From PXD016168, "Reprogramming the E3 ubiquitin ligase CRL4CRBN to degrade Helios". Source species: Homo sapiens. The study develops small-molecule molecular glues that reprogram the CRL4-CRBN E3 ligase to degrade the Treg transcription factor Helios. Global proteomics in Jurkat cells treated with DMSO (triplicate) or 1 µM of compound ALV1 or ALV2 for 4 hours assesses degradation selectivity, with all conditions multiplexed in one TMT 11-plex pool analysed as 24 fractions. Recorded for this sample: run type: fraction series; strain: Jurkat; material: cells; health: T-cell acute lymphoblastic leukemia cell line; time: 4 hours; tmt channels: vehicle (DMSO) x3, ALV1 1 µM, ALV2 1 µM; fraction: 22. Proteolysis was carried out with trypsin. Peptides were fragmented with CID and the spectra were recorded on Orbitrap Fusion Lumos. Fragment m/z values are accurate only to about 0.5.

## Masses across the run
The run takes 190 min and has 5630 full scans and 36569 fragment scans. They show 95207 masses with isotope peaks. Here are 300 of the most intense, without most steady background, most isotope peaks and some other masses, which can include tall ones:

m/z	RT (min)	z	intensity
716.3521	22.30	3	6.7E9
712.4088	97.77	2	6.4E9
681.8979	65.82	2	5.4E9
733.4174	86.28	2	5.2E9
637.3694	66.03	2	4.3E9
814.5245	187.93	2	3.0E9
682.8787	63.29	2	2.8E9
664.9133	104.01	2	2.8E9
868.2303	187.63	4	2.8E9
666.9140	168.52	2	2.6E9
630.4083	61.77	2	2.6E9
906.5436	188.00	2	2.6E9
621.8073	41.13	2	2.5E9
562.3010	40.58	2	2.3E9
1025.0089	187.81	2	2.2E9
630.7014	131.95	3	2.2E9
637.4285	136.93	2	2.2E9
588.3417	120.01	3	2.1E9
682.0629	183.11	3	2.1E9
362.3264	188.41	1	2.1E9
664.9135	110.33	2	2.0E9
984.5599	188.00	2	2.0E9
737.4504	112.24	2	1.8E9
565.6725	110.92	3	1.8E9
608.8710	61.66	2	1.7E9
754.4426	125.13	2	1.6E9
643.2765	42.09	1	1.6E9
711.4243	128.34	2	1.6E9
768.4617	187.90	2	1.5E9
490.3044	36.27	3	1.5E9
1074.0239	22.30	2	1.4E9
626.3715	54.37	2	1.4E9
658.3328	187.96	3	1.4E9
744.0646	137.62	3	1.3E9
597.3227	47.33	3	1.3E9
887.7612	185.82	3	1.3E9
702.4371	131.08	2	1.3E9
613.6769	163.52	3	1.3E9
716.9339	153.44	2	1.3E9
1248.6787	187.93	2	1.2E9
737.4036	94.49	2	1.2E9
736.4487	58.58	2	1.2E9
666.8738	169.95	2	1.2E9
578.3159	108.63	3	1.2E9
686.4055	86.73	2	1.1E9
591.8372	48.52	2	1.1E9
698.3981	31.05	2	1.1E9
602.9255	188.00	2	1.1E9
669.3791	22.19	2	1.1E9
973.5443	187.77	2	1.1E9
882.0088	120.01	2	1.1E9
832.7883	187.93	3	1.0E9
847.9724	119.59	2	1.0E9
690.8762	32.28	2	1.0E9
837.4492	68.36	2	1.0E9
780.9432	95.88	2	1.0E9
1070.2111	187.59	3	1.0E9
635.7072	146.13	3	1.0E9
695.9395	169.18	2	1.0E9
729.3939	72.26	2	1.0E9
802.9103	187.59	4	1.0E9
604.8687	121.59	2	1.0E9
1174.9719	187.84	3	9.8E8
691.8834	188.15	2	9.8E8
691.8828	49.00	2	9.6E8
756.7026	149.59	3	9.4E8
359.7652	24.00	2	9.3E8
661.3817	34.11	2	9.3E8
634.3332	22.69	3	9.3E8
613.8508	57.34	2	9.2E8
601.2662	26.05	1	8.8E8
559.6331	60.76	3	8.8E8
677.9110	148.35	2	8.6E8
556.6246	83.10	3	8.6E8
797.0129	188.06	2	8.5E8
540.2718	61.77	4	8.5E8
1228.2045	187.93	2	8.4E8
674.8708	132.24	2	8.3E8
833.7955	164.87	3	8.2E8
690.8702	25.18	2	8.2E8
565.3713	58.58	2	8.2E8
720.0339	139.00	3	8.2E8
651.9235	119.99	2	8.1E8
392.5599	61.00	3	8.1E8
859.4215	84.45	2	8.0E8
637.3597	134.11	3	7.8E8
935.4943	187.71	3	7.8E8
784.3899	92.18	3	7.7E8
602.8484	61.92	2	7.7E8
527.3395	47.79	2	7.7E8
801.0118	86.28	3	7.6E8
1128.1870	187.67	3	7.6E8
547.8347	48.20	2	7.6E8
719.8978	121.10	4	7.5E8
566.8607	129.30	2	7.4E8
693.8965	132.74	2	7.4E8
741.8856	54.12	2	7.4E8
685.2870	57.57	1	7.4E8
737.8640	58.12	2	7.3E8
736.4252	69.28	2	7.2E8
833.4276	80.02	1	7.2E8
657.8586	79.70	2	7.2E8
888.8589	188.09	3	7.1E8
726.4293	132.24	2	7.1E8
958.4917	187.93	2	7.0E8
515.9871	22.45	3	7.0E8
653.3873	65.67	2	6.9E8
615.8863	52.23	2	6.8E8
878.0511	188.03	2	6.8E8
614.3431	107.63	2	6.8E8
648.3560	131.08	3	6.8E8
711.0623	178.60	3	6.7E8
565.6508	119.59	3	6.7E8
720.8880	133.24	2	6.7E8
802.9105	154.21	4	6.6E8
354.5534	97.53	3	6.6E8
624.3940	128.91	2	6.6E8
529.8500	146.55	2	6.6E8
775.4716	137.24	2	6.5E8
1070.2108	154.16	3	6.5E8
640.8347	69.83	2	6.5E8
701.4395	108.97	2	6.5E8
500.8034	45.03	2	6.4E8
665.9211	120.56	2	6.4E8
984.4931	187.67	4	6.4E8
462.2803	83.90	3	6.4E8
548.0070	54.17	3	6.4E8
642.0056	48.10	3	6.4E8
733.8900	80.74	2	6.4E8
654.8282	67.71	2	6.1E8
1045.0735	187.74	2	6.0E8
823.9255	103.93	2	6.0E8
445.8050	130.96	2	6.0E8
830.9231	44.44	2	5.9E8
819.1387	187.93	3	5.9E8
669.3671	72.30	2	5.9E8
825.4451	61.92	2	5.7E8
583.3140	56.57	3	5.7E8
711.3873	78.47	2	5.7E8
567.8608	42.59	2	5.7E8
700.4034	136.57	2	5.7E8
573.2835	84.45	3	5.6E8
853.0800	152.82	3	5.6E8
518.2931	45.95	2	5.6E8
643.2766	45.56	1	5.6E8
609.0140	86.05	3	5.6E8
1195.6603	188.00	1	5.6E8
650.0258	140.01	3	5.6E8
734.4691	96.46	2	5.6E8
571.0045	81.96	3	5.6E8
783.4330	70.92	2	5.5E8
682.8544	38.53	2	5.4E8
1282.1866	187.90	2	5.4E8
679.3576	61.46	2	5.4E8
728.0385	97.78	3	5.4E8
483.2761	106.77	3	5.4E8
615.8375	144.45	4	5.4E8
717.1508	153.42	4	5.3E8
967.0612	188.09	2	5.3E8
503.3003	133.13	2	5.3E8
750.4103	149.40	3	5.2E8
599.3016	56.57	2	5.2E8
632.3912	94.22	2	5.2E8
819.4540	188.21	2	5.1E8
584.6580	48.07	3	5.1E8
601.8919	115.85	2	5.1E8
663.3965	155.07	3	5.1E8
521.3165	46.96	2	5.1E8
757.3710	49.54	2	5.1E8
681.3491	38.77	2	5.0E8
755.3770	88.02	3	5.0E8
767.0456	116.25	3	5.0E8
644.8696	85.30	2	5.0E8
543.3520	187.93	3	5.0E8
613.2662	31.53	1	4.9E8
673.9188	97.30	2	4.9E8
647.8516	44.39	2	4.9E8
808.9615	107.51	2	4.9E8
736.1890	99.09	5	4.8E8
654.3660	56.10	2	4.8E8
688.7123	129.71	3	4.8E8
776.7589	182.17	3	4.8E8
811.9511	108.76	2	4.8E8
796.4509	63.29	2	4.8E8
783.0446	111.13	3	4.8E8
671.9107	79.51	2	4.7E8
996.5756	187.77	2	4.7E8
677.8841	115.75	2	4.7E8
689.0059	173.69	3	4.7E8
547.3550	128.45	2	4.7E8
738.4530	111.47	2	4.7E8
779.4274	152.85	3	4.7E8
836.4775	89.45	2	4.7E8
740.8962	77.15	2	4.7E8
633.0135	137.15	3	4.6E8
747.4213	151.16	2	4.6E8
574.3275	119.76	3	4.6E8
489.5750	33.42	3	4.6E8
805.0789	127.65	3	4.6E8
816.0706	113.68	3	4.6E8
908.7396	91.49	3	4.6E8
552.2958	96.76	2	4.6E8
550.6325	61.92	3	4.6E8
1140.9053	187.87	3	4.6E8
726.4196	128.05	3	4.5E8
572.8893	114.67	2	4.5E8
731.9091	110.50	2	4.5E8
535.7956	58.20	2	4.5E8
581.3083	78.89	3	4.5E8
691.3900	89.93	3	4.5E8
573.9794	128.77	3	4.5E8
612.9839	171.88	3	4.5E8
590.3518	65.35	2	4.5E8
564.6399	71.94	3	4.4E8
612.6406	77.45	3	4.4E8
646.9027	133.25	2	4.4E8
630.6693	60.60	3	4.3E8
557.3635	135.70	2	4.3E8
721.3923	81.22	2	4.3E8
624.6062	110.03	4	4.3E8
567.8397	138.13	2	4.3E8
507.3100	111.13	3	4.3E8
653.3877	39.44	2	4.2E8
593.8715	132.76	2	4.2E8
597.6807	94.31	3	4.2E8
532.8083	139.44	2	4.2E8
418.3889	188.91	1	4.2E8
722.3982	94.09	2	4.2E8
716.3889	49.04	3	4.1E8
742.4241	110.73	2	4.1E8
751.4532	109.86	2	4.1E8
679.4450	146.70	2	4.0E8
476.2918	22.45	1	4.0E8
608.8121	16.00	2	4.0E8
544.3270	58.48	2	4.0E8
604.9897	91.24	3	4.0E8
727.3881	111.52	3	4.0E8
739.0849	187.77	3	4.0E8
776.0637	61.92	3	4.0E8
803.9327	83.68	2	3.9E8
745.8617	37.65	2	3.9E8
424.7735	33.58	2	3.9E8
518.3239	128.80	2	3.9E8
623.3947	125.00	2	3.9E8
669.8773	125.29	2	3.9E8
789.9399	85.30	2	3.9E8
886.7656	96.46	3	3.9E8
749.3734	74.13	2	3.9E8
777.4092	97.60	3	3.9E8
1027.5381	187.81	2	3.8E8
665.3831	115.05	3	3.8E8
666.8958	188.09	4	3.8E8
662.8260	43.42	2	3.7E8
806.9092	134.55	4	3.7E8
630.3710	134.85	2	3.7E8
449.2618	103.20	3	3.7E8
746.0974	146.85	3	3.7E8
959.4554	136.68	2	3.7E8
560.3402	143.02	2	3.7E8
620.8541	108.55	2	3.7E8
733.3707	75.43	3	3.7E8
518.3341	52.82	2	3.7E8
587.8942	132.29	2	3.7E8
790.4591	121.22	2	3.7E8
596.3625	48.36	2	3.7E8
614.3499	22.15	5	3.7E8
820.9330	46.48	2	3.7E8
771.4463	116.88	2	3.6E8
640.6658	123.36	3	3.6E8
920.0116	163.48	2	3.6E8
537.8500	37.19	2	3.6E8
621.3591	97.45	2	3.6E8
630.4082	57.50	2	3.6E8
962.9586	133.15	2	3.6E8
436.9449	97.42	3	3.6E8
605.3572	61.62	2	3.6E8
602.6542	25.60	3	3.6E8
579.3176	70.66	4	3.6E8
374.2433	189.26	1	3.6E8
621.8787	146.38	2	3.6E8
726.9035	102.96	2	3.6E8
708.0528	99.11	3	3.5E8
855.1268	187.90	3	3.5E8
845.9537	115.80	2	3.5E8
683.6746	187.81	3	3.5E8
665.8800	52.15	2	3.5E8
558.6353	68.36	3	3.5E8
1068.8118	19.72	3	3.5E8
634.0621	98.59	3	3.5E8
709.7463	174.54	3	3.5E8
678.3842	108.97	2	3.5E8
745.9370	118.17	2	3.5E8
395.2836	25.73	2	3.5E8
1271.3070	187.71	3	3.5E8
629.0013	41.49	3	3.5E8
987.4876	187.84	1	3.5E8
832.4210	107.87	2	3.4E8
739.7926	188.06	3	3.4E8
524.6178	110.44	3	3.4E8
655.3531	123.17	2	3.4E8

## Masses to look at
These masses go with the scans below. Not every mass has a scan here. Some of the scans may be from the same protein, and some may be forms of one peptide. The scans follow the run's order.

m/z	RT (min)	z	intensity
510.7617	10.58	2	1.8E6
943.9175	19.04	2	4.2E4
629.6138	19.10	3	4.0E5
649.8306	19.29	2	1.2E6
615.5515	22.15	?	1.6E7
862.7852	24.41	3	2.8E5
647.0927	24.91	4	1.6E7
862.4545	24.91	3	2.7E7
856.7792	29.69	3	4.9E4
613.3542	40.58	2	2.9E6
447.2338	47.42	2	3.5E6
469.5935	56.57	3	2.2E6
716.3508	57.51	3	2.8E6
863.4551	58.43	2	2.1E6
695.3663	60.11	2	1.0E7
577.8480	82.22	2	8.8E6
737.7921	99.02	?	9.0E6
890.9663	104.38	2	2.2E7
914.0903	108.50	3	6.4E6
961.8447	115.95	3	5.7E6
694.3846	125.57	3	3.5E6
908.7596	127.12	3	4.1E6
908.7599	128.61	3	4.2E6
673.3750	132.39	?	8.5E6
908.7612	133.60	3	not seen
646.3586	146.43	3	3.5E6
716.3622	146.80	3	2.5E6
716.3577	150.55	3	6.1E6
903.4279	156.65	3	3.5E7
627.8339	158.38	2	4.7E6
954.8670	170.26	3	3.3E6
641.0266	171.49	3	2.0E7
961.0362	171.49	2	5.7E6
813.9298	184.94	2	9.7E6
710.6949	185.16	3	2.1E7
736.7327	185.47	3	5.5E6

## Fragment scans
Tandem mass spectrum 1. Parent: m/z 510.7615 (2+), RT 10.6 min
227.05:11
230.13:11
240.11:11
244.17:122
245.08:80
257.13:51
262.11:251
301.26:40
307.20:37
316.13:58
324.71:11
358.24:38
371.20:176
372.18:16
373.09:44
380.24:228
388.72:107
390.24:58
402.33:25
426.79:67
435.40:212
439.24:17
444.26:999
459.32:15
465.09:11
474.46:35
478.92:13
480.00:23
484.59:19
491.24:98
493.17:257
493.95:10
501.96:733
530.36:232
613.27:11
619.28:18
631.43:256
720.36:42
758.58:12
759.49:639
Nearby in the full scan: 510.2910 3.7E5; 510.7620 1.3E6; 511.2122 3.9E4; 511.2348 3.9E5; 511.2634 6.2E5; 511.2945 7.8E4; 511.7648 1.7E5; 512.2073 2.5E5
Top candidate: [+229.1629]-ATGATQQD
How sure: firm
Protein: Nucleolar and coiled-body phosphoprotein 1 (NOLC1, Q14978)
Marked peaks: 262.11: y2+; 390.24: y3+; 491.24: y4+; 720.36: y7+; 301.26: b1+; 402.33: b2+; 530.36: b4+; 631.43: b5+; 759.49: b6+; 244.17: y2-H2O+; 373.09: y3-NH3+; 501.96: precursor-H2O++

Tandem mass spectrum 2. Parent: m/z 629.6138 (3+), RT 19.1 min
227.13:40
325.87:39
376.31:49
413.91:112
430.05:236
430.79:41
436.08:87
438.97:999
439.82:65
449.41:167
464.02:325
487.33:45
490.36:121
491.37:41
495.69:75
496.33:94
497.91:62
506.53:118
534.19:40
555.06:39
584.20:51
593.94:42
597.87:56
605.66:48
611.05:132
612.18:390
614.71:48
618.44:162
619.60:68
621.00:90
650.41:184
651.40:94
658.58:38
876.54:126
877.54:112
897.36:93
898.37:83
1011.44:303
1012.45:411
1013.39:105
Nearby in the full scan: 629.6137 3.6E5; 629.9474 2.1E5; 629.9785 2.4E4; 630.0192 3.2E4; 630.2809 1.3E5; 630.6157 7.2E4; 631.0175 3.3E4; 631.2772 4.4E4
Top candidate: [+229.1629]-C[+57.0215]C[+57.0215]M[+15.9949]EANPEC[+57.0215]NK[+229.1629]
How sure: firm
Protein: DmX-like protein 2 (DMXL2, Q8TDJ6)
Marked peaks: 376.31: y1+; 490.36: y2+; 650.41: y3+; 325.87: y3++; 876.54: y5+; 438.97: y5++; 495.69: y6++; 413.91: b4++; 897.36: b5+; 449.41: b5++; 1011.44: b6+; 506.53: b6++; 555.06: b7++; 491.37: y2+ M+1; 651.40: y3+ M+1

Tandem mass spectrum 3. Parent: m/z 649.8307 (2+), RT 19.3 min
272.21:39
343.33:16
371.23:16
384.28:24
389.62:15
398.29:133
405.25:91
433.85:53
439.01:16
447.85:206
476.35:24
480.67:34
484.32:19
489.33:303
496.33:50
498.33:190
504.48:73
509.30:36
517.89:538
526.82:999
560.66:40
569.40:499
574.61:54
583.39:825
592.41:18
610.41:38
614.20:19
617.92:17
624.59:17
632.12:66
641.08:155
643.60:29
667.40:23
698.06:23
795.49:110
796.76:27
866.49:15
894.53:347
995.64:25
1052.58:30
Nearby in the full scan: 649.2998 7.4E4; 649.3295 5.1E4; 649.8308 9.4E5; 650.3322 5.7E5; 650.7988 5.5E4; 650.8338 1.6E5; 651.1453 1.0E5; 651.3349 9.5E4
Top candidate: [+229.1629]-EHNGQVTGID
How sure: firm
Protein: Actin-related protein 2/3 complex subunit 1B (ARPC1B, O15143)
Marked peaks: 405.25: y4+; 496.33: b2+; 610.41: b3+; 667.40: b4+; 795.49: b5+; 398.29: b5++; 894.53: b6+; 447.85: b6++; 995.64: b7+; 498.33: b7++; 1052.58: b8+; 526.82: b8++; 583.39: b9++; 641.08: precursor-H2O++

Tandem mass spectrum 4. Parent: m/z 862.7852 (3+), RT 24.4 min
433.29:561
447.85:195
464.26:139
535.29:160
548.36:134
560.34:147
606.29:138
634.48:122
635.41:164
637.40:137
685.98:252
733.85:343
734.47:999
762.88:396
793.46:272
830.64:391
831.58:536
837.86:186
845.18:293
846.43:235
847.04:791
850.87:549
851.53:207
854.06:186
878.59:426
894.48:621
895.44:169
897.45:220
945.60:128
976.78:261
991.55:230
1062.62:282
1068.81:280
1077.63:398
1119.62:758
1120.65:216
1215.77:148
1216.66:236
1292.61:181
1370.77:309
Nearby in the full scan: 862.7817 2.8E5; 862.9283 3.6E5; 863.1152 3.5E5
Top candidate: [+229.1629]-SQPNHTPAGPPGPSSNPVSN[+0.9840]GK[+229.1629]
How sure: firm
Protein: SOSS complex subunit B1 (NABP2, Q9BQ15)
Marked peaks: 433.29: y2+; 548.36: y3+; 635.41: y4+; 831.58: y6+; 945.60: y7+; 637.40: y11++; 762.88: y14++; 847.04: y16++; 897.45: y17++; 793.46: b5+; 894.48: b6+; 447.85: b6++; 991.55: b7+; 1062.62: b8+; 878.59: b16++; 976.78: b18++; 1077.63: b20++; 560.34: b9++ or y9++; 685.98: y12++ or b12++; 1119.62: y9+ or b9+; 1216.66: y10+ or b10+; 1370.77: y12+ or b12+; 895.44: b6+ M+1

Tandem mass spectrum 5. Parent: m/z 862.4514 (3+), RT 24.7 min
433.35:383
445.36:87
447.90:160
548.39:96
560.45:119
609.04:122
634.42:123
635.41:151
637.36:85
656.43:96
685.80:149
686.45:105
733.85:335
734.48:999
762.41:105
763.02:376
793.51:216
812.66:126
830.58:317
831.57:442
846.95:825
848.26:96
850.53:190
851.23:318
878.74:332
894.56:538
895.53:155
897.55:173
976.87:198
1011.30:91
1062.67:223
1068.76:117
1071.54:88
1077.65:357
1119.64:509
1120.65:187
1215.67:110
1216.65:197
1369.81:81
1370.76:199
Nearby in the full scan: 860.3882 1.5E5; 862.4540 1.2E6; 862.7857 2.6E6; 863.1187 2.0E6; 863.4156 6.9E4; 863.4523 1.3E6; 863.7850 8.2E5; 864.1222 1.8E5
Compared with scan 4, this peptide measures about 1.00 Da lighter. The peaks in common include that scan's b6+, b6++, b8+, b16++, b18++, y2+, y14++ and y16++.
Top candidate: [+229.1629]-SQPNHTPAGPPGPSSNPVSNGK[+229.1629]
How sure: firm
Protein: SOSS complex subunit B1 (NABP2, Q9BQ15)
Marked peaks: 433.35: y2+; 634.42: y4+; 830.58: y6+; 1215.67: y10+; 1369.81: y12+; 733.85: y13++; 762.41: y14++; 846.95: y16++; 1071.54: y20++; 445.36: b2+; 656.43: b4+; 793.51: b5+; 894.56: b6+; 447.90: b6++; 1062.67: b8+; 1119.64: b9+; 1216.65: b10+; 609.04: b10++; 1370.76: b12+; 878.74: b16++; 976.87: b18++; 1011.30: b19-H2O++; 685.80: b12++ or y12++; 812.66: b15-H2O++ or y6-H2O+; 895.53: b6+ M+1; 1120.65: b9+ M+1

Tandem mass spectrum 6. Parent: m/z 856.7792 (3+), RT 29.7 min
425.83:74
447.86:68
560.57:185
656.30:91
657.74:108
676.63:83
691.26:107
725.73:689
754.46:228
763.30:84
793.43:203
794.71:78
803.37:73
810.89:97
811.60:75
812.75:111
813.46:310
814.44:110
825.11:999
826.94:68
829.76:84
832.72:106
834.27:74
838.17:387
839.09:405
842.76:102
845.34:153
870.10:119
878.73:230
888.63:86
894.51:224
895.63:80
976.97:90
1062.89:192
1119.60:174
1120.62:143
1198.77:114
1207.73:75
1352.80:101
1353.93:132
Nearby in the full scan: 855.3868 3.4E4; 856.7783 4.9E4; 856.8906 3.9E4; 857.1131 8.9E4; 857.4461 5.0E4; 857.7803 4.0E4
Top candidate: [+229.1629]-SQPNHTPAGPPGPSSNPVSN[-17.0265]GK[+229.1629]
How sure: speculative
Protein: SOSS complex subunit B1 (NABP2, Q9BQ15), if the peptide is right
Marked peaks: 813.46: y6+; 1198.77: y10+; 1352.80: y12+; 725.73: y13++; 838.17: y16++; 888.63: y17++; 1062.89: y20++; 656.30: b4+; 793.43: b5+; 894.51: b6+; 447.86: b6++; 1119.60: b9+; 560.57: b9++; 657.74: b11++; 878.73: b16++; 976.97: b18++; 814.44: y6+ M+1; 895.63: b6+ M+1; 1120.62: b9+ M+1

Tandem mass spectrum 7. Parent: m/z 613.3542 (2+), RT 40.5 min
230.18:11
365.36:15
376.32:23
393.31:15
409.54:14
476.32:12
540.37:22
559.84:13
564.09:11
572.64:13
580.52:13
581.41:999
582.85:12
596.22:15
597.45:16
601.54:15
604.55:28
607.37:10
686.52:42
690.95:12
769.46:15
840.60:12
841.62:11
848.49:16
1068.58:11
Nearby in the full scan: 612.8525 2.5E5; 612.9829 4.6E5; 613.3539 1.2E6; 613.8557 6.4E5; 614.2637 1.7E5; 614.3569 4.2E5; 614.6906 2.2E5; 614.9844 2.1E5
Top candidate: unknown

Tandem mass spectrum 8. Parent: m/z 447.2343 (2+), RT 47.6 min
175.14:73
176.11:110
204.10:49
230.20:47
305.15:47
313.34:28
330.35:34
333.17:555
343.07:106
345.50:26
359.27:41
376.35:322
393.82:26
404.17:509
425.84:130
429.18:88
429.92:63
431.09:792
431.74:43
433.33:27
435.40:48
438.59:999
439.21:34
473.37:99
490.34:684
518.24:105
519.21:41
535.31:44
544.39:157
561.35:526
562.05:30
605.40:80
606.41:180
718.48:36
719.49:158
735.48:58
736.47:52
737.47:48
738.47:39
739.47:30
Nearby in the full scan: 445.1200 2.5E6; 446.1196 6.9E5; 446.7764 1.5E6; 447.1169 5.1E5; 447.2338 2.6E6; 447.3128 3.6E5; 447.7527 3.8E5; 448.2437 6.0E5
Top candidate: no confident match

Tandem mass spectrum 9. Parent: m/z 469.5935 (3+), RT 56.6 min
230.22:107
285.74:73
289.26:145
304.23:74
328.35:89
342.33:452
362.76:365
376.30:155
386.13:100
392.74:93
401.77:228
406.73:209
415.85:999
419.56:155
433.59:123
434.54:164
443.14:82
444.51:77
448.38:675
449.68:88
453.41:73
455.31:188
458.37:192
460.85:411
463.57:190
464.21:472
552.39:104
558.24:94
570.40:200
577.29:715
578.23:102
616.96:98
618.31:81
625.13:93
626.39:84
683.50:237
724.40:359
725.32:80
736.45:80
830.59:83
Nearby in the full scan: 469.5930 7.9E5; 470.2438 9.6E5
Top candidate: K[+229.1629]PDLFLC[+57.0215]ER
How sure: good
Protein: Importin-13 (IPO13, O94829)
Marked peaks: 304.23: y2+; 464.21: y3+; 577.29: y4+; 289.26: y4++; 724.40: y5+; 362.76: y5++; 419.56: y6++; 455.31: b2+; 570.40: b3+; 285.74: b3++; 683.50: b4+; 342.33: b4++; 830.59: b5+; 415.85: b5++; 616.96: b8++; 406.73: b5-H2O++; 552.39: b3-H2O+ or b7++; 578.23: y4+ M+1; 725.32: y5+ M+1

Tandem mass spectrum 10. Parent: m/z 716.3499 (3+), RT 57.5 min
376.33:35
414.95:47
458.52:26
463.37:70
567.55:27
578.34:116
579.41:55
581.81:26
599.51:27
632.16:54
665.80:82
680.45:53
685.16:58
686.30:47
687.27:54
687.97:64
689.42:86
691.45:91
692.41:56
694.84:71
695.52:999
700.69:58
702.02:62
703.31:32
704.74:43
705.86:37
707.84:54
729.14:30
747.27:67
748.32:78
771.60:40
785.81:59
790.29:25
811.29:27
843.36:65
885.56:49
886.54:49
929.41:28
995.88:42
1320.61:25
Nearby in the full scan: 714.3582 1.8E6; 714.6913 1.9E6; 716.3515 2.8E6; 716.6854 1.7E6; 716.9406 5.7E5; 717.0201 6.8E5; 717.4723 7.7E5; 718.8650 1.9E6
Top candidate: [+229.1629]-TFYEDEM[+15.9949]ASHLDSK[+229.1629]
How sure: firm
Protein: A-kinase anchor protein 8-like (AKAP8L, Q9ULX6)
Marked peaks: 376.33: y1+; 463.37: y2+; 578.34: y3+; 691.45: y4+; 414.95: y5++; 458.52: y6++; 567.55: y8++; 689.42: y10++; 885.56: b5+; 729.14: b10++; 579.41: y3+ M+1

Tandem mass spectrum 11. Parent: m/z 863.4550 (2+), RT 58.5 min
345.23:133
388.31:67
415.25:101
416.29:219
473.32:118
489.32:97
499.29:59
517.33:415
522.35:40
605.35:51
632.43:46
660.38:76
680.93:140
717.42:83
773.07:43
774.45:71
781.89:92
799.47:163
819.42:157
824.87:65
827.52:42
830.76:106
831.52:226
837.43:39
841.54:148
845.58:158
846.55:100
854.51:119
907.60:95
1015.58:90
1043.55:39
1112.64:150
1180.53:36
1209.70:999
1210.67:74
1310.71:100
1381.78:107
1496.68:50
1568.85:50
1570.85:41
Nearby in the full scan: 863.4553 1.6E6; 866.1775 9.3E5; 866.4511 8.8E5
Top candidate: [+229.1629]-DATPPPVPAERPSY
How sure: firm
Protein: DmX-like protein 2 (DMXL2, Q8TDJ6)
Marked peaks: 522.35: y4+; 819.42: y7+; 1015.58: y9+; 1112.64: y10+; 1209.70: y11+; 605.35: y11++; 1310.71: y12+; 1381.78: y13+; 345.23: b1+; 416.29: b2+; 517.33: b3+; 907.60: b7+; 680.93: b11++; 773.07: b13++; 499.29: b3-H2O+; 388.31: a2+; 489.32: a3+; 854.51: precursor-H2O++; 1210.67: y11+ M+1

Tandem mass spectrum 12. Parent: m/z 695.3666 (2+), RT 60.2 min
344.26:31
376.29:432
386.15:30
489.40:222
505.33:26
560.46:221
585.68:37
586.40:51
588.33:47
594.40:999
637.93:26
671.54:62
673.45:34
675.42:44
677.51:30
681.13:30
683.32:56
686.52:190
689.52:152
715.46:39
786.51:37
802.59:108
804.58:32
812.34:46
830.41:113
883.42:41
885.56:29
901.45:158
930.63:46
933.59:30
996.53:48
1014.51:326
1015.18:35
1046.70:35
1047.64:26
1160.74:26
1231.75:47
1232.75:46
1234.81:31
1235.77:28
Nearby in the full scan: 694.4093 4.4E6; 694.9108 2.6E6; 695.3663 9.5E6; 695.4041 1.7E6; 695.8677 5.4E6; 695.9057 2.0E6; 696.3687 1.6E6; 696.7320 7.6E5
Top candidate: DSPC[+57.0215]QLEALK[+229.1629]
How sure: firm
Protein: Ribonuclease inhibitor (RNH1, P13489)
Marked peaks: 376.29: y1+; 489.40: y2+; 560.46: y3+; 689.52: y4+; 802.59: y5+; 930.63: y6+; 594.40: y8++; 637.93: y9++; 588.33: b5+; 830.41: b7+; 901.45: b8+; 1014.51: b9+; 671.54: y4-H2O+; 683.32: b6-H2O+; 812.34: b7-H2O+; 883.42: b8-H2O+; 996.53: b9-H2O+; 673.45: a6+; 686.52: precursor-H2O++

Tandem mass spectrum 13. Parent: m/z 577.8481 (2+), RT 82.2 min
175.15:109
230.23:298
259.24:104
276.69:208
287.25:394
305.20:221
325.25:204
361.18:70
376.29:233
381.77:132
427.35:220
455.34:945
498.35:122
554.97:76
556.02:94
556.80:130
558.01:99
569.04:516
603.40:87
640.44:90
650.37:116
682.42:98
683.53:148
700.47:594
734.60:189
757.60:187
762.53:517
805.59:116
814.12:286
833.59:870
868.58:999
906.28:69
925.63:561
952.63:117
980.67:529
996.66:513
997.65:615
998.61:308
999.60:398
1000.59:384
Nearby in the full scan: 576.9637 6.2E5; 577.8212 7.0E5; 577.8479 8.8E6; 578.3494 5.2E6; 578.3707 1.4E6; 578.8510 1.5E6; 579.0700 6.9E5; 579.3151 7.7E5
Top candidate: [+229.1629]-GPAPPLAFR
How sure: firm
Protein: Proline-rich protein 36 (PRR36, Q9H6K5)
Marked peaks: 175.15: y1+; 603.40: y5+; 700.47: y6+; 868.58: y8+; 287.25: b1+; 455.34: b3+; 762.53: b6+; 833.59: b7+; 980.67: b8+; 305.20: y2-NH3+; 376.29: y3-NH3+; 682.42: y6-H2O+; 683.53: y6-NH3+; 259.24: a1+; 427.35: a3+; 805.59: a7+; 952.63: a8+; 569.04: precursor-H2O++

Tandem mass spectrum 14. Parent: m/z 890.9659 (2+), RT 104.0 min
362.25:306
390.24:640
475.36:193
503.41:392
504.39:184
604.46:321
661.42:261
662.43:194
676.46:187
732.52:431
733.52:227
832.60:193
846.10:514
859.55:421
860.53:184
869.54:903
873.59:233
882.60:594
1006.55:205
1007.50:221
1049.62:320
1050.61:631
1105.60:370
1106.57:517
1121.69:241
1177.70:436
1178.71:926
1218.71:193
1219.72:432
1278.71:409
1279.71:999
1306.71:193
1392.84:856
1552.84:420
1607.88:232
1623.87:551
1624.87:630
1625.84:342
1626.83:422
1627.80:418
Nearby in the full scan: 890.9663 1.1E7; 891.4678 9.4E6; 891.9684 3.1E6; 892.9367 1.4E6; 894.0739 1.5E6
Top candidate: [+229.1629]-C[+57.0215]LTGAGC[+57.0215]GVLSSTLR
How sure: firm
Protein: Ribonuclease inhibitor (RNH1, P13489)
Marked peaks: 676.46: y6+; 832.60: y8+; 1049.62: y10+; 1177.70: y12+; 1278.71: y13+; 390.24: b1+; 503.41: b2+; 604.46: b3+; 661.42: b4+; 732.52: b5+; 1006.55: b8+; 1105.60: b9+; 1218.71: b10+; 1392.84: b12+; 362.25: a1+; 475.36: a2+; 733.52: b5+ M+1

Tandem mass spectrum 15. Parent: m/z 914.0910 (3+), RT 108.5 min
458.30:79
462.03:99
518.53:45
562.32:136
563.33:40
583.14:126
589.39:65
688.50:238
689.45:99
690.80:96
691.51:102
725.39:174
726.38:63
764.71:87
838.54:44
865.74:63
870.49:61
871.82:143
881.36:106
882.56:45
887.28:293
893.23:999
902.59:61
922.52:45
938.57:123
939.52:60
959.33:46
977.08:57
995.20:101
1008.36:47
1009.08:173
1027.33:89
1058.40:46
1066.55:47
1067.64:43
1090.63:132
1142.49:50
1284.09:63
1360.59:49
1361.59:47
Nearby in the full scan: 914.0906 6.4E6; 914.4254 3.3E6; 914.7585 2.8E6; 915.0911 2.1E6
Top candidate: [+229.1629]-LDMVPHLETDM[+15.9949]M[+15.9949]QGGVYGSGGER
How sure: firm
Protein: A-kinase anchor protein 8-like (AKAP8L, Q9ULX6)
Marked peaks: 562.32: y6+; 725.39: y7+; 881.36: y9+; 938.57: y10+; 1066.55: y11+; 1360.59: y13+; 1027.33: y19++; 458.30: b2+; 589.39: b3+; 688.50: b4+; 922.52: b6+; 462.03: b6++; 518.53: b7++; 583.14: b8++; 690.80: b10++; 764.71: b11++; 893.23: b13-H2O++; 563.33: y6+ M+1; 689.45: b4+ M+1; 726.38: y7+ M+1; 882.56: y9+ M+1; 939.52: y10+ M+1; 1361.59: y13+ M+1

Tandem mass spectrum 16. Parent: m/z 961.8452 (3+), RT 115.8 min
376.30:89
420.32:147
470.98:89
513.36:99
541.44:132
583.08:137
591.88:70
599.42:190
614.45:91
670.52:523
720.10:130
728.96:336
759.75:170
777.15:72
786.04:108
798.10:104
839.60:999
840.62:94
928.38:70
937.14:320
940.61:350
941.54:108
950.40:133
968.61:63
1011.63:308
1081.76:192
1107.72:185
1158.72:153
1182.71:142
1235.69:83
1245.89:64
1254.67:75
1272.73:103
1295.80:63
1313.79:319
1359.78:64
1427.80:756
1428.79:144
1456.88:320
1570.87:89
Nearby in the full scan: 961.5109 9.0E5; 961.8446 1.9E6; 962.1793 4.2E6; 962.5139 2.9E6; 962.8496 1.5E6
Top candidate: [+229.1629]-AIGQAPSNLTMNPSNFATPQTHK[+229.1629]
How sure: firm
Protein: Nuclear receptor coactivator 6 (NCOA6, Q14686)
Marked peaks: 376.30: y1+; 513.36: y2+; 614.45: y3+; 839.60: y5+; 420.32: y5++; 940.61: y6+; 470.98: y6++; 1011.63: y7+; 1158.72: y8+; 1272.73: y9+; 1359.78: y10+; 1456.88: y11+; 728.96: y11++; 1570.87: y12+; 786.04: y12++; 1107.72: y18++; 1235.69: y21++; 599.42: b4+; 670.52: b5+; 968.61: b8+; 1081.76: b9+; 541.44: b9++; 1182.71: b10+; 591.88: b10++; 1313.79: b11+; 1427.80: b12+; 937.14: b16++; 720.10: y11-H2O++; 777.15: y12-H2O++; 1295.80: b11-H2O+; 1245.89: b22-H2O++; 840.62: y5+ M+1; 941.54: y6+ M+1; 1428.79: b12+ M+1

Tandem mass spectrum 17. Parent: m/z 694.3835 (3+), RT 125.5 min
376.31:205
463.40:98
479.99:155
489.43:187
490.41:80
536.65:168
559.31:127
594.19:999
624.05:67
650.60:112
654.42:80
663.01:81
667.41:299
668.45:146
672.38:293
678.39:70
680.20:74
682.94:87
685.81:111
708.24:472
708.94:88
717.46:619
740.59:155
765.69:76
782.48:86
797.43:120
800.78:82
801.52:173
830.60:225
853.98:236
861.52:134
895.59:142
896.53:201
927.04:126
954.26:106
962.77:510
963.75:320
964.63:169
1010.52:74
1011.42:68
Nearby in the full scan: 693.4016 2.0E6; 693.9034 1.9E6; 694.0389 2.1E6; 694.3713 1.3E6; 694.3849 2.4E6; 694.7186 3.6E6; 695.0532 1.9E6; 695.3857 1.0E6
Top candidate: no peptide assigned

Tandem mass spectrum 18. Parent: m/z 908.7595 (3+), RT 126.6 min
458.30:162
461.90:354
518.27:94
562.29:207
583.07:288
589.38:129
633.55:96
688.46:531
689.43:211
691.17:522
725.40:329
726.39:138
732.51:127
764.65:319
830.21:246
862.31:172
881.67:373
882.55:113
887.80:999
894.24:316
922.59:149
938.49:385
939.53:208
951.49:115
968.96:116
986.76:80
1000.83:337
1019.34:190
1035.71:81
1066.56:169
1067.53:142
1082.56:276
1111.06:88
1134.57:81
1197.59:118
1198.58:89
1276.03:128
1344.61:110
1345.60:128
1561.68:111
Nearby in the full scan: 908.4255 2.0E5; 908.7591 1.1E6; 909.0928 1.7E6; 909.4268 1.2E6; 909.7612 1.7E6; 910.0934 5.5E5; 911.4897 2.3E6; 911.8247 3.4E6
Compared with scan 15, the neutral mass is about 15.99 Da lighter. Recurring here: that scan's b8++, b10++, b11++, y6+, y7+, y9+, y10+ and y11+. Shifted by that mass, divided by the ion's charge: that scan's y13+ to 1344.61, y19++ to 1019.34.
Top candidate: [+229.1629]-LDMVPHLETDM[+15.9949]MQGGVYGSGGER
How sure: good
Protein: A-kinase anchor protein 8-like (AKAP8L, Q9ULX6)
Marked peaks: 562.29: y6+; 725.40: y7+; 881.67: y9+; 938.49: y10+; 1066.56: y11+; 1197.59: y12+; 1344.61: y13+; 1019.34: y19++; 458.30: b2+; 589.38: b3+; 688.46: b4+; 922.59: b6+; 461.90: b6++; 1035.71: b7+; 518.27: b7++; 583.07: b8++; 633.55: b9++; 691.17: b10++; 764.65: b11++; 830.21: b12++; 894.24: b13++; 1000.83: b16++; 1276.03: b22++; 689.43: b4+ M+1; 726.39: y7+ M+1; 882.55: y9+ M+1; 939.53: y10+ M+1; 1067.53: y11+ M+1; 1198.58: y12+ M+1

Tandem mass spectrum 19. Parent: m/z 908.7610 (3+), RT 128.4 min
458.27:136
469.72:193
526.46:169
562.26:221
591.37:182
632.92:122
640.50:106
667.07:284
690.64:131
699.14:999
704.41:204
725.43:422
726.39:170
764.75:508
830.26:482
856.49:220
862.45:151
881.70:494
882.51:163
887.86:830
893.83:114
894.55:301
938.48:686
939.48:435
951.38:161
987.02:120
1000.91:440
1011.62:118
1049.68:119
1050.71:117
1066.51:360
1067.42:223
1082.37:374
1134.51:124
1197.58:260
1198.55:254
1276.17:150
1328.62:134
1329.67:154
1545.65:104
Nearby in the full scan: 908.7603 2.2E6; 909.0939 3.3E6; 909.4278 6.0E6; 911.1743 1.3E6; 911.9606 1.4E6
Same precursor as scan 18, but 2 min later. A modification may sit on another residue here, which would move the fragments between the two sites. Recurring here: that scan's b11++, b12++, b16++, y6+, y7+, y10+, y11+ and y12+.
Top candidate: [+229.1629]-LDM[+15.9949]VPHLETDMMQGGVYGSGGER
How sure: firm
Protein: A-kinase anchor protein 8-like (AKAP8L, Q9ULX6)
Marked peaks: 562.26: y6+; 725.43: y7+; 938.48: y10+; 1066.51: y11+; 1197.58: y12+; 1328.62: y13+; 458.27: b2+; 704.41: b4+; 526.46: b7++; 699.14: b10++; 764.75: b11++; 830.26: b12++; 951.38: b15++; 1000.91: b16++; 1082.37: b17++; 469.72: y10++ or b6++; 893.83: y17++ or b13++; 726.39: y7+ M+1; 939.48: y10+ M+1; 1067.42: y11+ M+1

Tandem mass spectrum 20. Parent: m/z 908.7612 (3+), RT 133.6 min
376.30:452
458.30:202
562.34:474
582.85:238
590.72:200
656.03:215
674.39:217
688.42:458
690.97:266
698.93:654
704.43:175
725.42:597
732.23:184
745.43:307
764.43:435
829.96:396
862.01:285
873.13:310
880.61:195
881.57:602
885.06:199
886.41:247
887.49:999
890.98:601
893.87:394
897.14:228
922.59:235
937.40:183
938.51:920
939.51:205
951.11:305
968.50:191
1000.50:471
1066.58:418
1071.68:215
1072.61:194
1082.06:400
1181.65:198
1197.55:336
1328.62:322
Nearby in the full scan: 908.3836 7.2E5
Same precursor as scan 19, but 5 min later. Shared peaks include that scan's b16++, b17++, y6+, y7+, y10+, y11+, y12+ and y13+.
Top candidate: [+229.1629]-LDM[+15.9949]VPHLETDMMQGGVYGSGGER
How sure: tentative
Runners-up: [+229.1629]-LDMVPHLETDM[+15.9949]MQGGVYGSGGER, tentative
Too few site-determining ions to place the modification firmly.
Protein: A-kinase anchor protein 8-like (AKAP8L, Q9ULX6)
Marked peaks, taking the likeliest candidate: 562.34: y6+; 725.42: y7+; 881.57: y9+; 938.51: y10+; 1066.58: y11+; 1197.55: y12+; 1328.62: y13+; 674.39: y19+++; 458.30: b2+; 704.43: b4+; 698.93: b10++; 764.43: b11++; 829.96: b12++; 922.59: b14++; 951.11: b15++; 1000.50: b16++; 1082.06: b17++; 656.03: y13-H2O++; 885.06: b13-H2O++ or y17-H2O++; 893.87: y17++ or b13++; 939.51: y10+ M+1

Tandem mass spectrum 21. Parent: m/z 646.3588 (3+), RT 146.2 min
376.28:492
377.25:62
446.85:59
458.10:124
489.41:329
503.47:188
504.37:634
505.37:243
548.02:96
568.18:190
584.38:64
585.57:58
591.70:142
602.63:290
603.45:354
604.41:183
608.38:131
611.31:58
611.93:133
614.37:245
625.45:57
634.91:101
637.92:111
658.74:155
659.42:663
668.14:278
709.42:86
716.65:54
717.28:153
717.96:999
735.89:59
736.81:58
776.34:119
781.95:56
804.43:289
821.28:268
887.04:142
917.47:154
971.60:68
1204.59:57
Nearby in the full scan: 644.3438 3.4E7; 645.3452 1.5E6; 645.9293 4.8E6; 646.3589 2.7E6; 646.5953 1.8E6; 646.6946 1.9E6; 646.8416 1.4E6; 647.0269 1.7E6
Top candidate: [+229.1629]-M[+15.9949]LNQC[+57.0215]LESLVQK[+229.1629]
How sure: firm
Protein: Integrator complex subunit 6 (INTS6, Q9UL03) (or a close relative)
Marked peaks: 376.28: y1+; 504.37: y2+; 603.45: y3+; 716.65: y4+; 446.85: b5++; 503.47: b6++; 568.18: b7++; 611.31: b8++; 668.14: b9++; 717.28: b10++; 1204.59: b8-NH3+; 505.37: y2+ M+1

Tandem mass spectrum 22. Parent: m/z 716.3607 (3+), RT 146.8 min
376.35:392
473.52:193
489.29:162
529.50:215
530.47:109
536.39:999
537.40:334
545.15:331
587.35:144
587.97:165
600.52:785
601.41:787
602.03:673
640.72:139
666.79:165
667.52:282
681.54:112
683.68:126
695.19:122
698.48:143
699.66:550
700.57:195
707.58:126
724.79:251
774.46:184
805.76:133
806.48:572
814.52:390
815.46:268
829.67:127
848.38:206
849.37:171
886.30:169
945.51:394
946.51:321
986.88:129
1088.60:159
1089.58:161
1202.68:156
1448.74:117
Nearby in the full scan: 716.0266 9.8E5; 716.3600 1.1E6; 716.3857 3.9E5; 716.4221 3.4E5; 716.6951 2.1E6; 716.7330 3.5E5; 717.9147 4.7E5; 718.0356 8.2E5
Top candidate: [+229.1629]-LSVAPEM[+15.9949]DIMDYC[+57.0215]K[+229.1629] at M+1
How sure: firm
Protein: Ubiquitin thioesterase otulin (OTULIN, Q96BN8)
Marked peaks: 376.35: y1+; 536.39: y2+; 699.66: y3+; 814.52: y4+; 945.51: y5+; 473.52: y5++; 587.35: y7++; 529.50: b3+; 600.52: b4+; 1088.60: b8+; 545.15: b8++; 601.41: b9++; 666.79: b10++; 724.79: b11++; 886.30: b13++; 681.54: y3-H2O+; 537.40: y2+ M+1; 700.57: y3+ M+1

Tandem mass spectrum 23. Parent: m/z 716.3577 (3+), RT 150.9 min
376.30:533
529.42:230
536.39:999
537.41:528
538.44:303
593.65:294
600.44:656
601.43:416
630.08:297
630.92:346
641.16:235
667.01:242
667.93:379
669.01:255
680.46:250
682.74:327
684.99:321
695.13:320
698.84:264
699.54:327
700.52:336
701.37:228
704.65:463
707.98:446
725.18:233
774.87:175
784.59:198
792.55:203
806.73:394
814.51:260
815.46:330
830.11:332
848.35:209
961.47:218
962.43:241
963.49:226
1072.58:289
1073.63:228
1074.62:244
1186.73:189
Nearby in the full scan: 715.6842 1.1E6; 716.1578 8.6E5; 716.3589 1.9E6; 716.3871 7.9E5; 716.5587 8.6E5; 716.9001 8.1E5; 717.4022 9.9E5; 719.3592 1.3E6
Top candidate: [+229.1629]-LSVAPEMDIM[+15.9949]DYC[+57.0215]K[+229.1629] at M+1
How sure: good
Protein: Ubiquitin thioesterase otulin (OTULIN, Q96BN8)
Marked peaks: 376.30: y1+; 536.39: y2+; 699.54: y3+; 814.51: y4+; 961.47: y5+; 1074.62: y6+; 529.42: b3+; 600.44: b4+; 1072.58: b8+; 593.65: b9++; 667.01: b10++; 1073.63: b8+ M+1

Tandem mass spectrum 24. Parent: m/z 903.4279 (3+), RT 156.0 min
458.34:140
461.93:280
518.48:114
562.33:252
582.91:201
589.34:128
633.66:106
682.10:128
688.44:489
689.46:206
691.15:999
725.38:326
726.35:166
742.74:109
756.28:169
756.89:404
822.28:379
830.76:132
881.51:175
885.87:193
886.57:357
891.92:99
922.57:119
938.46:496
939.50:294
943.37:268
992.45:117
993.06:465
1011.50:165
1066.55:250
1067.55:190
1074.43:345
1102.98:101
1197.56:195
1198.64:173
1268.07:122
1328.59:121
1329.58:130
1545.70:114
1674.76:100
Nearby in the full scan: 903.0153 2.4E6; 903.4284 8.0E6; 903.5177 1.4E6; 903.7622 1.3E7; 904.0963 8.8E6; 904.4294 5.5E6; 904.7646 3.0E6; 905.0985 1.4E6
Against scan 18, the neutral mass is about 15.99 Da lighter. The peaks in common include that scan's b9++, b10++, y6+, y7+, y9+, y10+, y11+ and y12+. Shifted by that mass, divided by the ion's charge: that scan's b11++ to 756.28, b12++ to 822.28, b13++ to 885.87, b16++ to 992.45, b22++ to 1268.07.
Top candidate: [+229.1629]-LDMVPHLETDMMQGGVYGSGGER
How sure: firm
Protein: A-kinase anchor protein 8-like (AKAP8L, Q9ULX6)
Marked peaks: 562.33: y6+; 725.38: y7+; 881.51: y9+; 938.46: y10+; 1066.55: y11+; 1197.56: y12+; 1328.59: y13+; 458.34: b2+; 589.34: b3+; 688.44: b4+; 922.57: b6+; 461.93: b6++; 518.48: b7++; 582.91: b8++; 633.66: b9++; 691.15: b10++; 756.28: b11++; 822.28: b12++; 885.87: b13++; 943.37: b15++; 992.45: b16++; 1074.43: b17++; 1102.98: b18++; 1268.07: b22++; 689.46: b4+ M+1; 726.35: y7+ M+1; 939.50: y10+ M+1; 1067.55: y11+ M+1; 1198.64: y12+ M+1

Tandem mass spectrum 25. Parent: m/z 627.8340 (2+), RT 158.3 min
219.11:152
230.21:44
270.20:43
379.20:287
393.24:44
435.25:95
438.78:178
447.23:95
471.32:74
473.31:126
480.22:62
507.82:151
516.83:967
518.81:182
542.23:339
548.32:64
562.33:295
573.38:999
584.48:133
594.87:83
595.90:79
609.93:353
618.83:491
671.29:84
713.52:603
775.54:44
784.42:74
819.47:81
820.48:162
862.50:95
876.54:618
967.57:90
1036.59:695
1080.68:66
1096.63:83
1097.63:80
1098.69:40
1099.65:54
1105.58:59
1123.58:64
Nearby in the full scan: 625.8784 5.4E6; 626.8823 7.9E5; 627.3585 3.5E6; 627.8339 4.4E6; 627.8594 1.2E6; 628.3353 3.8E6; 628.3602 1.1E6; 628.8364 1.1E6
Top candidate: [+229.1629]-LQLEYC[+57.0215]SL
How sure: firm
Protein: Ribonuclease inhibitor (RNH1, P13489)
Marked peaks: 219.11: y2+; 379.20: y3+; 542.23: y4+; 671.29: y5+; 784.42: y6+; 471.32: b2+; 584.48: b3+; 713.52: b4+; 876.54: b5+; 1036.59: b6+; 1123.58: b7+; 1105.58: b7-H2O+; 618.83: precursor-H2O++

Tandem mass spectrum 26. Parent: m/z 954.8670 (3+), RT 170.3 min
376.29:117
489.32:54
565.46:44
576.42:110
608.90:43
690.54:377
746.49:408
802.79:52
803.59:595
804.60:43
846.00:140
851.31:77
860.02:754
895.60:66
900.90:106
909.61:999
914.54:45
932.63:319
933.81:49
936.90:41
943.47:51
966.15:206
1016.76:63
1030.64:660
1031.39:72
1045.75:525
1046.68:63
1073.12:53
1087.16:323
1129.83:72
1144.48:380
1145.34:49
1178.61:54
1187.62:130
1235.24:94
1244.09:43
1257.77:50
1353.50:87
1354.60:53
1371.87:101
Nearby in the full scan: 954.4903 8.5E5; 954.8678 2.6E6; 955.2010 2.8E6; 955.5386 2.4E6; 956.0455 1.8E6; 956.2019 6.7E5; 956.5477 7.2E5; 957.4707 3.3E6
Top candidate: [+229.1629]-GK[+229.1629]EENISC[+57.0215]DNLVLEINSLK[+229.1629]
How sure: firm
Protein: Translation initiation factor eIF2B subunit epsilon (EIF2B5, Q13144)
Marked peaks: 376.29: y1+; 489.32: y2+; 576.42: y3+; 690.54: y4+; 803.59: y5+; 932.63: y6+; 1045.75: y7+; 1257.77: y9+; 1371.87: y10+; 1016.76: b5+; 1129.83: b6+; 565.46: b6++; 608.90: b7++; 746.49: b9++; 860.02: b11++; 909.61: b12++; 966.15: b13++; 1030.64: b14++; 1087.16: b15++; 1144.48: b16++; 1187.62: b17++; 1244.09: b18++; 914.54: y6-H2O+; 1178.61: b17-H2O++; 1235.24: b18-H2O++; 900.90: b12-H2O++ or b12-NH3++; 804.60: y5+ M+1; 933.81: y6+ M+1; 1046.68: y7+ M+1

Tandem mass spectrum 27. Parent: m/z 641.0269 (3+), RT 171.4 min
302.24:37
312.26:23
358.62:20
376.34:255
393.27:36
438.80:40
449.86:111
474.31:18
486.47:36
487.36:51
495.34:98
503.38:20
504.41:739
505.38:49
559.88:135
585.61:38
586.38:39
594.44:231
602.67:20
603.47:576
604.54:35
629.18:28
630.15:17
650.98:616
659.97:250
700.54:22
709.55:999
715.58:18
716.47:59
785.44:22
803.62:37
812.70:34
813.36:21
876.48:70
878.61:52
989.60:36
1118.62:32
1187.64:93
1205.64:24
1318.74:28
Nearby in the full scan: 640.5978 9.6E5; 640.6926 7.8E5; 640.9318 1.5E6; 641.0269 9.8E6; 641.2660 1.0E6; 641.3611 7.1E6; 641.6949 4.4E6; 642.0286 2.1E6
Relative to scan 21, this peptide measures about 16.00 Da lighter. Shared peaks include scan 21's y1+ and y2+. Shifted by that mass, divided by the ion's charge: that scan's b5++ to 438.80, b6++ to 495.34, b7++ to 559.88, b9++ to 659.97, b10++ to 709.55.
Top candidate: [+229.1629]-MLNQC[+57.0215]LESLVQK[+229.1629]
How sure: firm
Protein: Integrator complex subunit 6 (INTS6, Q9UL03) (or a close relative)
Marked peaks: 376.34: y1+; 504.41: y2+; 302.24: y3++; 803.62: y5+; 474.31: b2+; 876.48: b5+; 438.80: b5++; 989.60: b6+; 495.34: b6++; 1118.62: b7+; 559.88: b7++; 1205.64: b8+; 1318.74: b9+; 659.97: b9++; 709.55: b10++; 487.36: y2-NH3+; 586.38: y3-NH3+; 1187.64: b8-H2O+; 650.98: b9-H2O++; 700.54: b10-H2O++; 594.44: b8-H2O++ or y8-H2O++; 505.38: y2+ M+1

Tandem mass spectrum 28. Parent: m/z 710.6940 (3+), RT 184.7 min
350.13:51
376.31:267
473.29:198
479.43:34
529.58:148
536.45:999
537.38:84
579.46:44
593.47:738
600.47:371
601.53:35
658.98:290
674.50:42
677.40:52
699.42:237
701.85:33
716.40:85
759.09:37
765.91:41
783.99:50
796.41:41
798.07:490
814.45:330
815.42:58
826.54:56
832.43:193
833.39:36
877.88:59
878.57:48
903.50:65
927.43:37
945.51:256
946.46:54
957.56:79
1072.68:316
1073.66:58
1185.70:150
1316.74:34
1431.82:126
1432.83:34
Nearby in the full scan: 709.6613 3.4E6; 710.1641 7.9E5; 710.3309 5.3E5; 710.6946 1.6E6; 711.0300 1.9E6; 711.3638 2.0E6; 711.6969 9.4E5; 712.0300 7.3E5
Top candidate: [+229.1629]-LSVAPEMDIMDYC[+57.0215]K[+229.1629]
How sure: firm
Protein: Ubiquitin thioesterase otulin (OTULIN, Q96BN8)
Marked peaks: 376.31: y1+; 536.45: y2+; 699.42: y3+; 814.45: y4+; 945.51: y5+; 473.29: y5++; 765.91: y10++; 600.47: b4+; 826.54: b6+; 957.56: b7+; 479.43: b7++; 1072.68: b8+; 1185.70: b9+; 593.47: b9++; 1316.74: b10+; 658.98: b10++; 1431.82: b11+; 716.40: b11++; 798.07: b12++; 877.88: b13++; 796.41: y4-H2O+; 927.43: y5-H2O+; 529.58: b3+ or y6++; 537.38: y2+ M+1; 601.53: b4+ M+1; 815.42: y4+ M+1; 946.46: y5+ M+1; 1073.66: b8+ M+1; 1432.83: b11+ M+1

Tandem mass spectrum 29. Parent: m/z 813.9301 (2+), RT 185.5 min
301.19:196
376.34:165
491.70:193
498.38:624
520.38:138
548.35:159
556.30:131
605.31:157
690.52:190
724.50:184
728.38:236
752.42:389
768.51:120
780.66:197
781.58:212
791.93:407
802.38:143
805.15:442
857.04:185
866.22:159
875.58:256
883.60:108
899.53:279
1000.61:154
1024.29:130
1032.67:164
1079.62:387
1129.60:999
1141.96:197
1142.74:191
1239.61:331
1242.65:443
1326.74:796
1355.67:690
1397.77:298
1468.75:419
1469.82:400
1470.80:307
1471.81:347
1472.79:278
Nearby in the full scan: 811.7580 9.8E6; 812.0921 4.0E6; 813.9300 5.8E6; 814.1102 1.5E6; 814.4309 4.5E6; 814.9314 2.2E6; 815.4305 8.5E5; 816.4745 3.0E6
Top candidate: [+229.1629]-ASC[+57.0215]GFFTELLPR
How sure: firm
Protein: Importin-13 (IPO13, O94829)
Marked peaks: 498.38: y4+; 728.38: y6+; 875.58: y7+; 1079.62: y9+; 1239.61: y10+; 1326.74: y11+; 301.19: b1+; 548.35: b3+; 605.31: b4+; 752.42: b5+; 899.53: b6+; 1000.61: b7+; 1129.60: b8+; 1242.65: b9+; 1355.67: b10+; 520.38: a3+; 724.50: a5+; 805.15: precursor-H2O++

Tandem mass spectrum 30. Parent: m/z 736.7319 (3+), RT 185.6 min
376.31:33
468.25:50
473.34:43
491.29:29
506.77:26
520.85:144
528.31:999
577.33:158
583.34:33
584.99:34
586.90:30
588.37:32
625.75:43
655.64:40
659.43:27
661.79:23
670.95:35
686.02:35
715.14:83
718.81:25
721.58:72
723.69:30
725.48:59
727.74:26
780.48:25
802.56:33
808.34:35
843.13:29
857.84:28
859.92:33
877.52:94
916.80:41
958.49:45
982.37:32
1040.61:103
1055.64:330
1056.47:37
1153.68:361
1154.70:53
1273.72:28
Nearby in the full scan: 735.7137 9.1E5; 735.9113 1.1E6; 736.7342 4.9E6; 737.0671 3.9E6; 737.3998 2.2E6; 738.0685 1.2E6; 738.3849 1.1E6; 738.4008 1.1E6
Top candidate: [+229.1629]-ASMTLSGYLPPLC[+57.0215]DPK[+229.1629]
How sure: good
Protein: Patatin-like phospholipase domain-containing protein 6 (PNPLA6, Q8IY17)
Marked peaks: 376.31: y1+; 473.34: y2+; 588.37: y3+; 958.49: y6+; 1055.64: y7+; 528.31: y7++; 584.99: y8++; 877.52: b7+; 1040.61: b8+; 520.85: b8++; 1153.68: b9+; 577.33: b9++; 491.29: a3+; 1056.47: y7+ M+1; 1154.70: b9+ M+1

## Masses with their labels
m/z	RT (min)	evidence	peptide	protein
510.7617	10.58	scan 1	[+229.1629]-ATGATQQD	NOLC1
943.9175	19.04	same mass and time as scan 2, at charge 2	[+229.1629]-C[+57.0215]C[+57.0215]M[+15.9949]EANPEC[+57.0215]NK[+229.1629]	DMXL2
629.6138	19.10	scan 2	[+229.1629]-C[+57.0215]C[+57.0215]M[+15.9949]EANPEC[+57.0215]NK[+229.1629]	DMXL2
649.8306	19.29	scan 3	[+229.1629]-EHNGQVTGID	ARPC1B
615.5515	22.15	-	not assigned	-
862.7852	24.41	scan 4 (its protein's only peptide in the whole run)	[+229.1629]-SQPNHTPAGPPGPSSNPVSN[+0.9840]GK[+229.1629]	NABP2 (rests on one peptide)
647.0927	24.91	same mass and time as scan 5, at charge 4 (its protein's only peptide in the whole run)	[+229.1629]-SQPNHTPAGPPGPSSNPVSNGK[+229.1629]	NABP2 (rests on one peptide)
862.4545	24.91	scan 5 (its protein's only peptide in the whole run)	[+229.1629]-SQPNHTPAGPPGPSSNPVSNGK[+229.1629]	NABP2 (rests on one peptide)
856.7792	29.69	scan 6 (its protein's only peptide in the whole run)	[+229.1629]-SQPNHTPAGPPGPSSNPVSN[-17.0265]GK[+229.1629] (only a guess)	NABP2, if the peptide is right (rests on one peptide)
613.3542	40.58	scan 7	not assigned	-
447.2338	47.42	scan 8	not assigned	-
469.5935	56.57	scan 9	K[+229.1629]PDLFLC[+57.0215]ER	IPO13
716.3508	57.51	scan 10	[+229.1629]-TFYEDEM[+15.9949]ASHLDSK[+229.1629]	AKAP8L
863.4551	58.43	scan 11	[+229.1629]-DATPPPVPAERPSY	DMXL2
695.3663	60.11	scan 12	DSPC[+57.0215]QLEALK[+229.1629]	RNH1
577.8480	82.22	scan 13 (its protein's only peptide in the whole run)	[+229.1629]-GPAPPLAFR	PRR36 (rests on one peptide)
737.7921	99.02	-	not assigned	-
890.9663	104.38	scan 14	[+229.1629]-C[+57.0215]LTGAGC[+57.0215]GVLSSTLR	RNH1
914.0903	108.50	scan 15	[+229.1629]-LDMVPHLETDM[+15.9949]M[+15.9949]QGGVYGSGGER	AKAP8L
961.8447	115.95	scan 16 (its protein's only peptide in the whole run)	[+229.1629]-AIGQAPSNLTMNPSNFATPQTHK[+229.1629]	NCOA6 (rests on one peptide)
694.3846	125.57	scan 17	not assigned	-
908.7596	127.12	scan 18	[+229.1629]-LDMVPHLETDM[+15.9949]MQGGVYGSGGER	AKAP8L
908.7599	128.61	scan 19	[+229.1629]-LDM[+15.9949]VPHLETDMMQGGVYGSGGER	AKAP8L
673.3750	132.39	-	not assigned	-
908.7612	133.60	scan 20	[+229.1629]-LDM[+15.9949]VPHLETDMMQGGVYGSGGER (site uncertain)	AKAP8L
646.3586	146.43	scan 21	[+229.1629]-M[+15.9949]LNQC[+57.0215]LESLVQK[+229.1629]	INTS6 (or a close relative)
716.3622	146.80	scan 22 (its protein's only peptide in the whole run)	[+229.1629]-LSVAPEM[+15.9949]DIMDYC[+57.0215]K[+229.1629] at M+1	OTULIN (rests on one peptide)
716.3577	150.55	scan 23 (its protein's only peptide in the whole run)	[+229.1629]-LSVAPEMDIM[+15.9949]DYC[+57.0215]K[+229.1629] at M+1	OTULIN (rests on one peptide)
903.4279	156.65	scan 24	[+229.1629]-LDMVPHLETDMMQGGVYGSGGER	AKAP8L
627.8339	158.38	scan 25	[+229.1629]-LQLEYC[+57.0215]SL	RNH1
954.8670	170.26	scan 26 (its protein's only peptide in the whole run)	[+229.1629]-GK[+229.1629]EENISC[+57.0215]DNLVLEINSLK[+229.1629]	EIF2B5 (rests on one peptide)
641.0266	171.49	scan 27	[+229.1629]-MLNQC[+57.0215]LESLVQK[+229.1629]	INTS6 (or a close relative)
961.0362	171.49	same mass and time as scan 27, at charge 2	[+229.1629]-MLNQC[+57.0215]LESLVQK[+229.1629]	INTS6 (or a close relative)
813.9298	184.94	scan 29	[+229.1629]-ASC[+57.0215]GFFTELLPR	IPO13
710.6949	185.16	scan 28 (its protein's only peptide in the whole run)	[+229.1629]-LSVAPEMDIMDYC[+57.0215]K[+229.1629]	OTULIN (rests on one peptide)
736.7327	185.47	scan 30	[+229.1629]-ASMTLSGYLPPLC[+57.0215]DPK[+229.1629]	PNPLA6

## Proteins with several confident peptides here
- Scans 2 and 11: 2 peptides of DmX-like protein 2 (DMXL2, Q8TDJ6). These scans cover residues 1029-1039 and 2432-2445 of its 3036 residues.
- Scans 9 and 29: 2 peptides of Importin-13 (IPO13, O94829). These scans cover residues 804-812 and 836-847 of its 963 residues.
- Scans 10, 15, 18, 19, 20 and 24: 2 peptides of A-kinase anchor protein 8-like (AKAP8L, Q9ULX6). These scans cover residues 99-121 and 398-411 of its 646 residues.
- Scans 12, 14 and 25: 3 peptides of Ribonuclease inhibitor (RNH1, P13489). These scans cover residues 96-110, 147-154 and 196-205 of its 461 residues.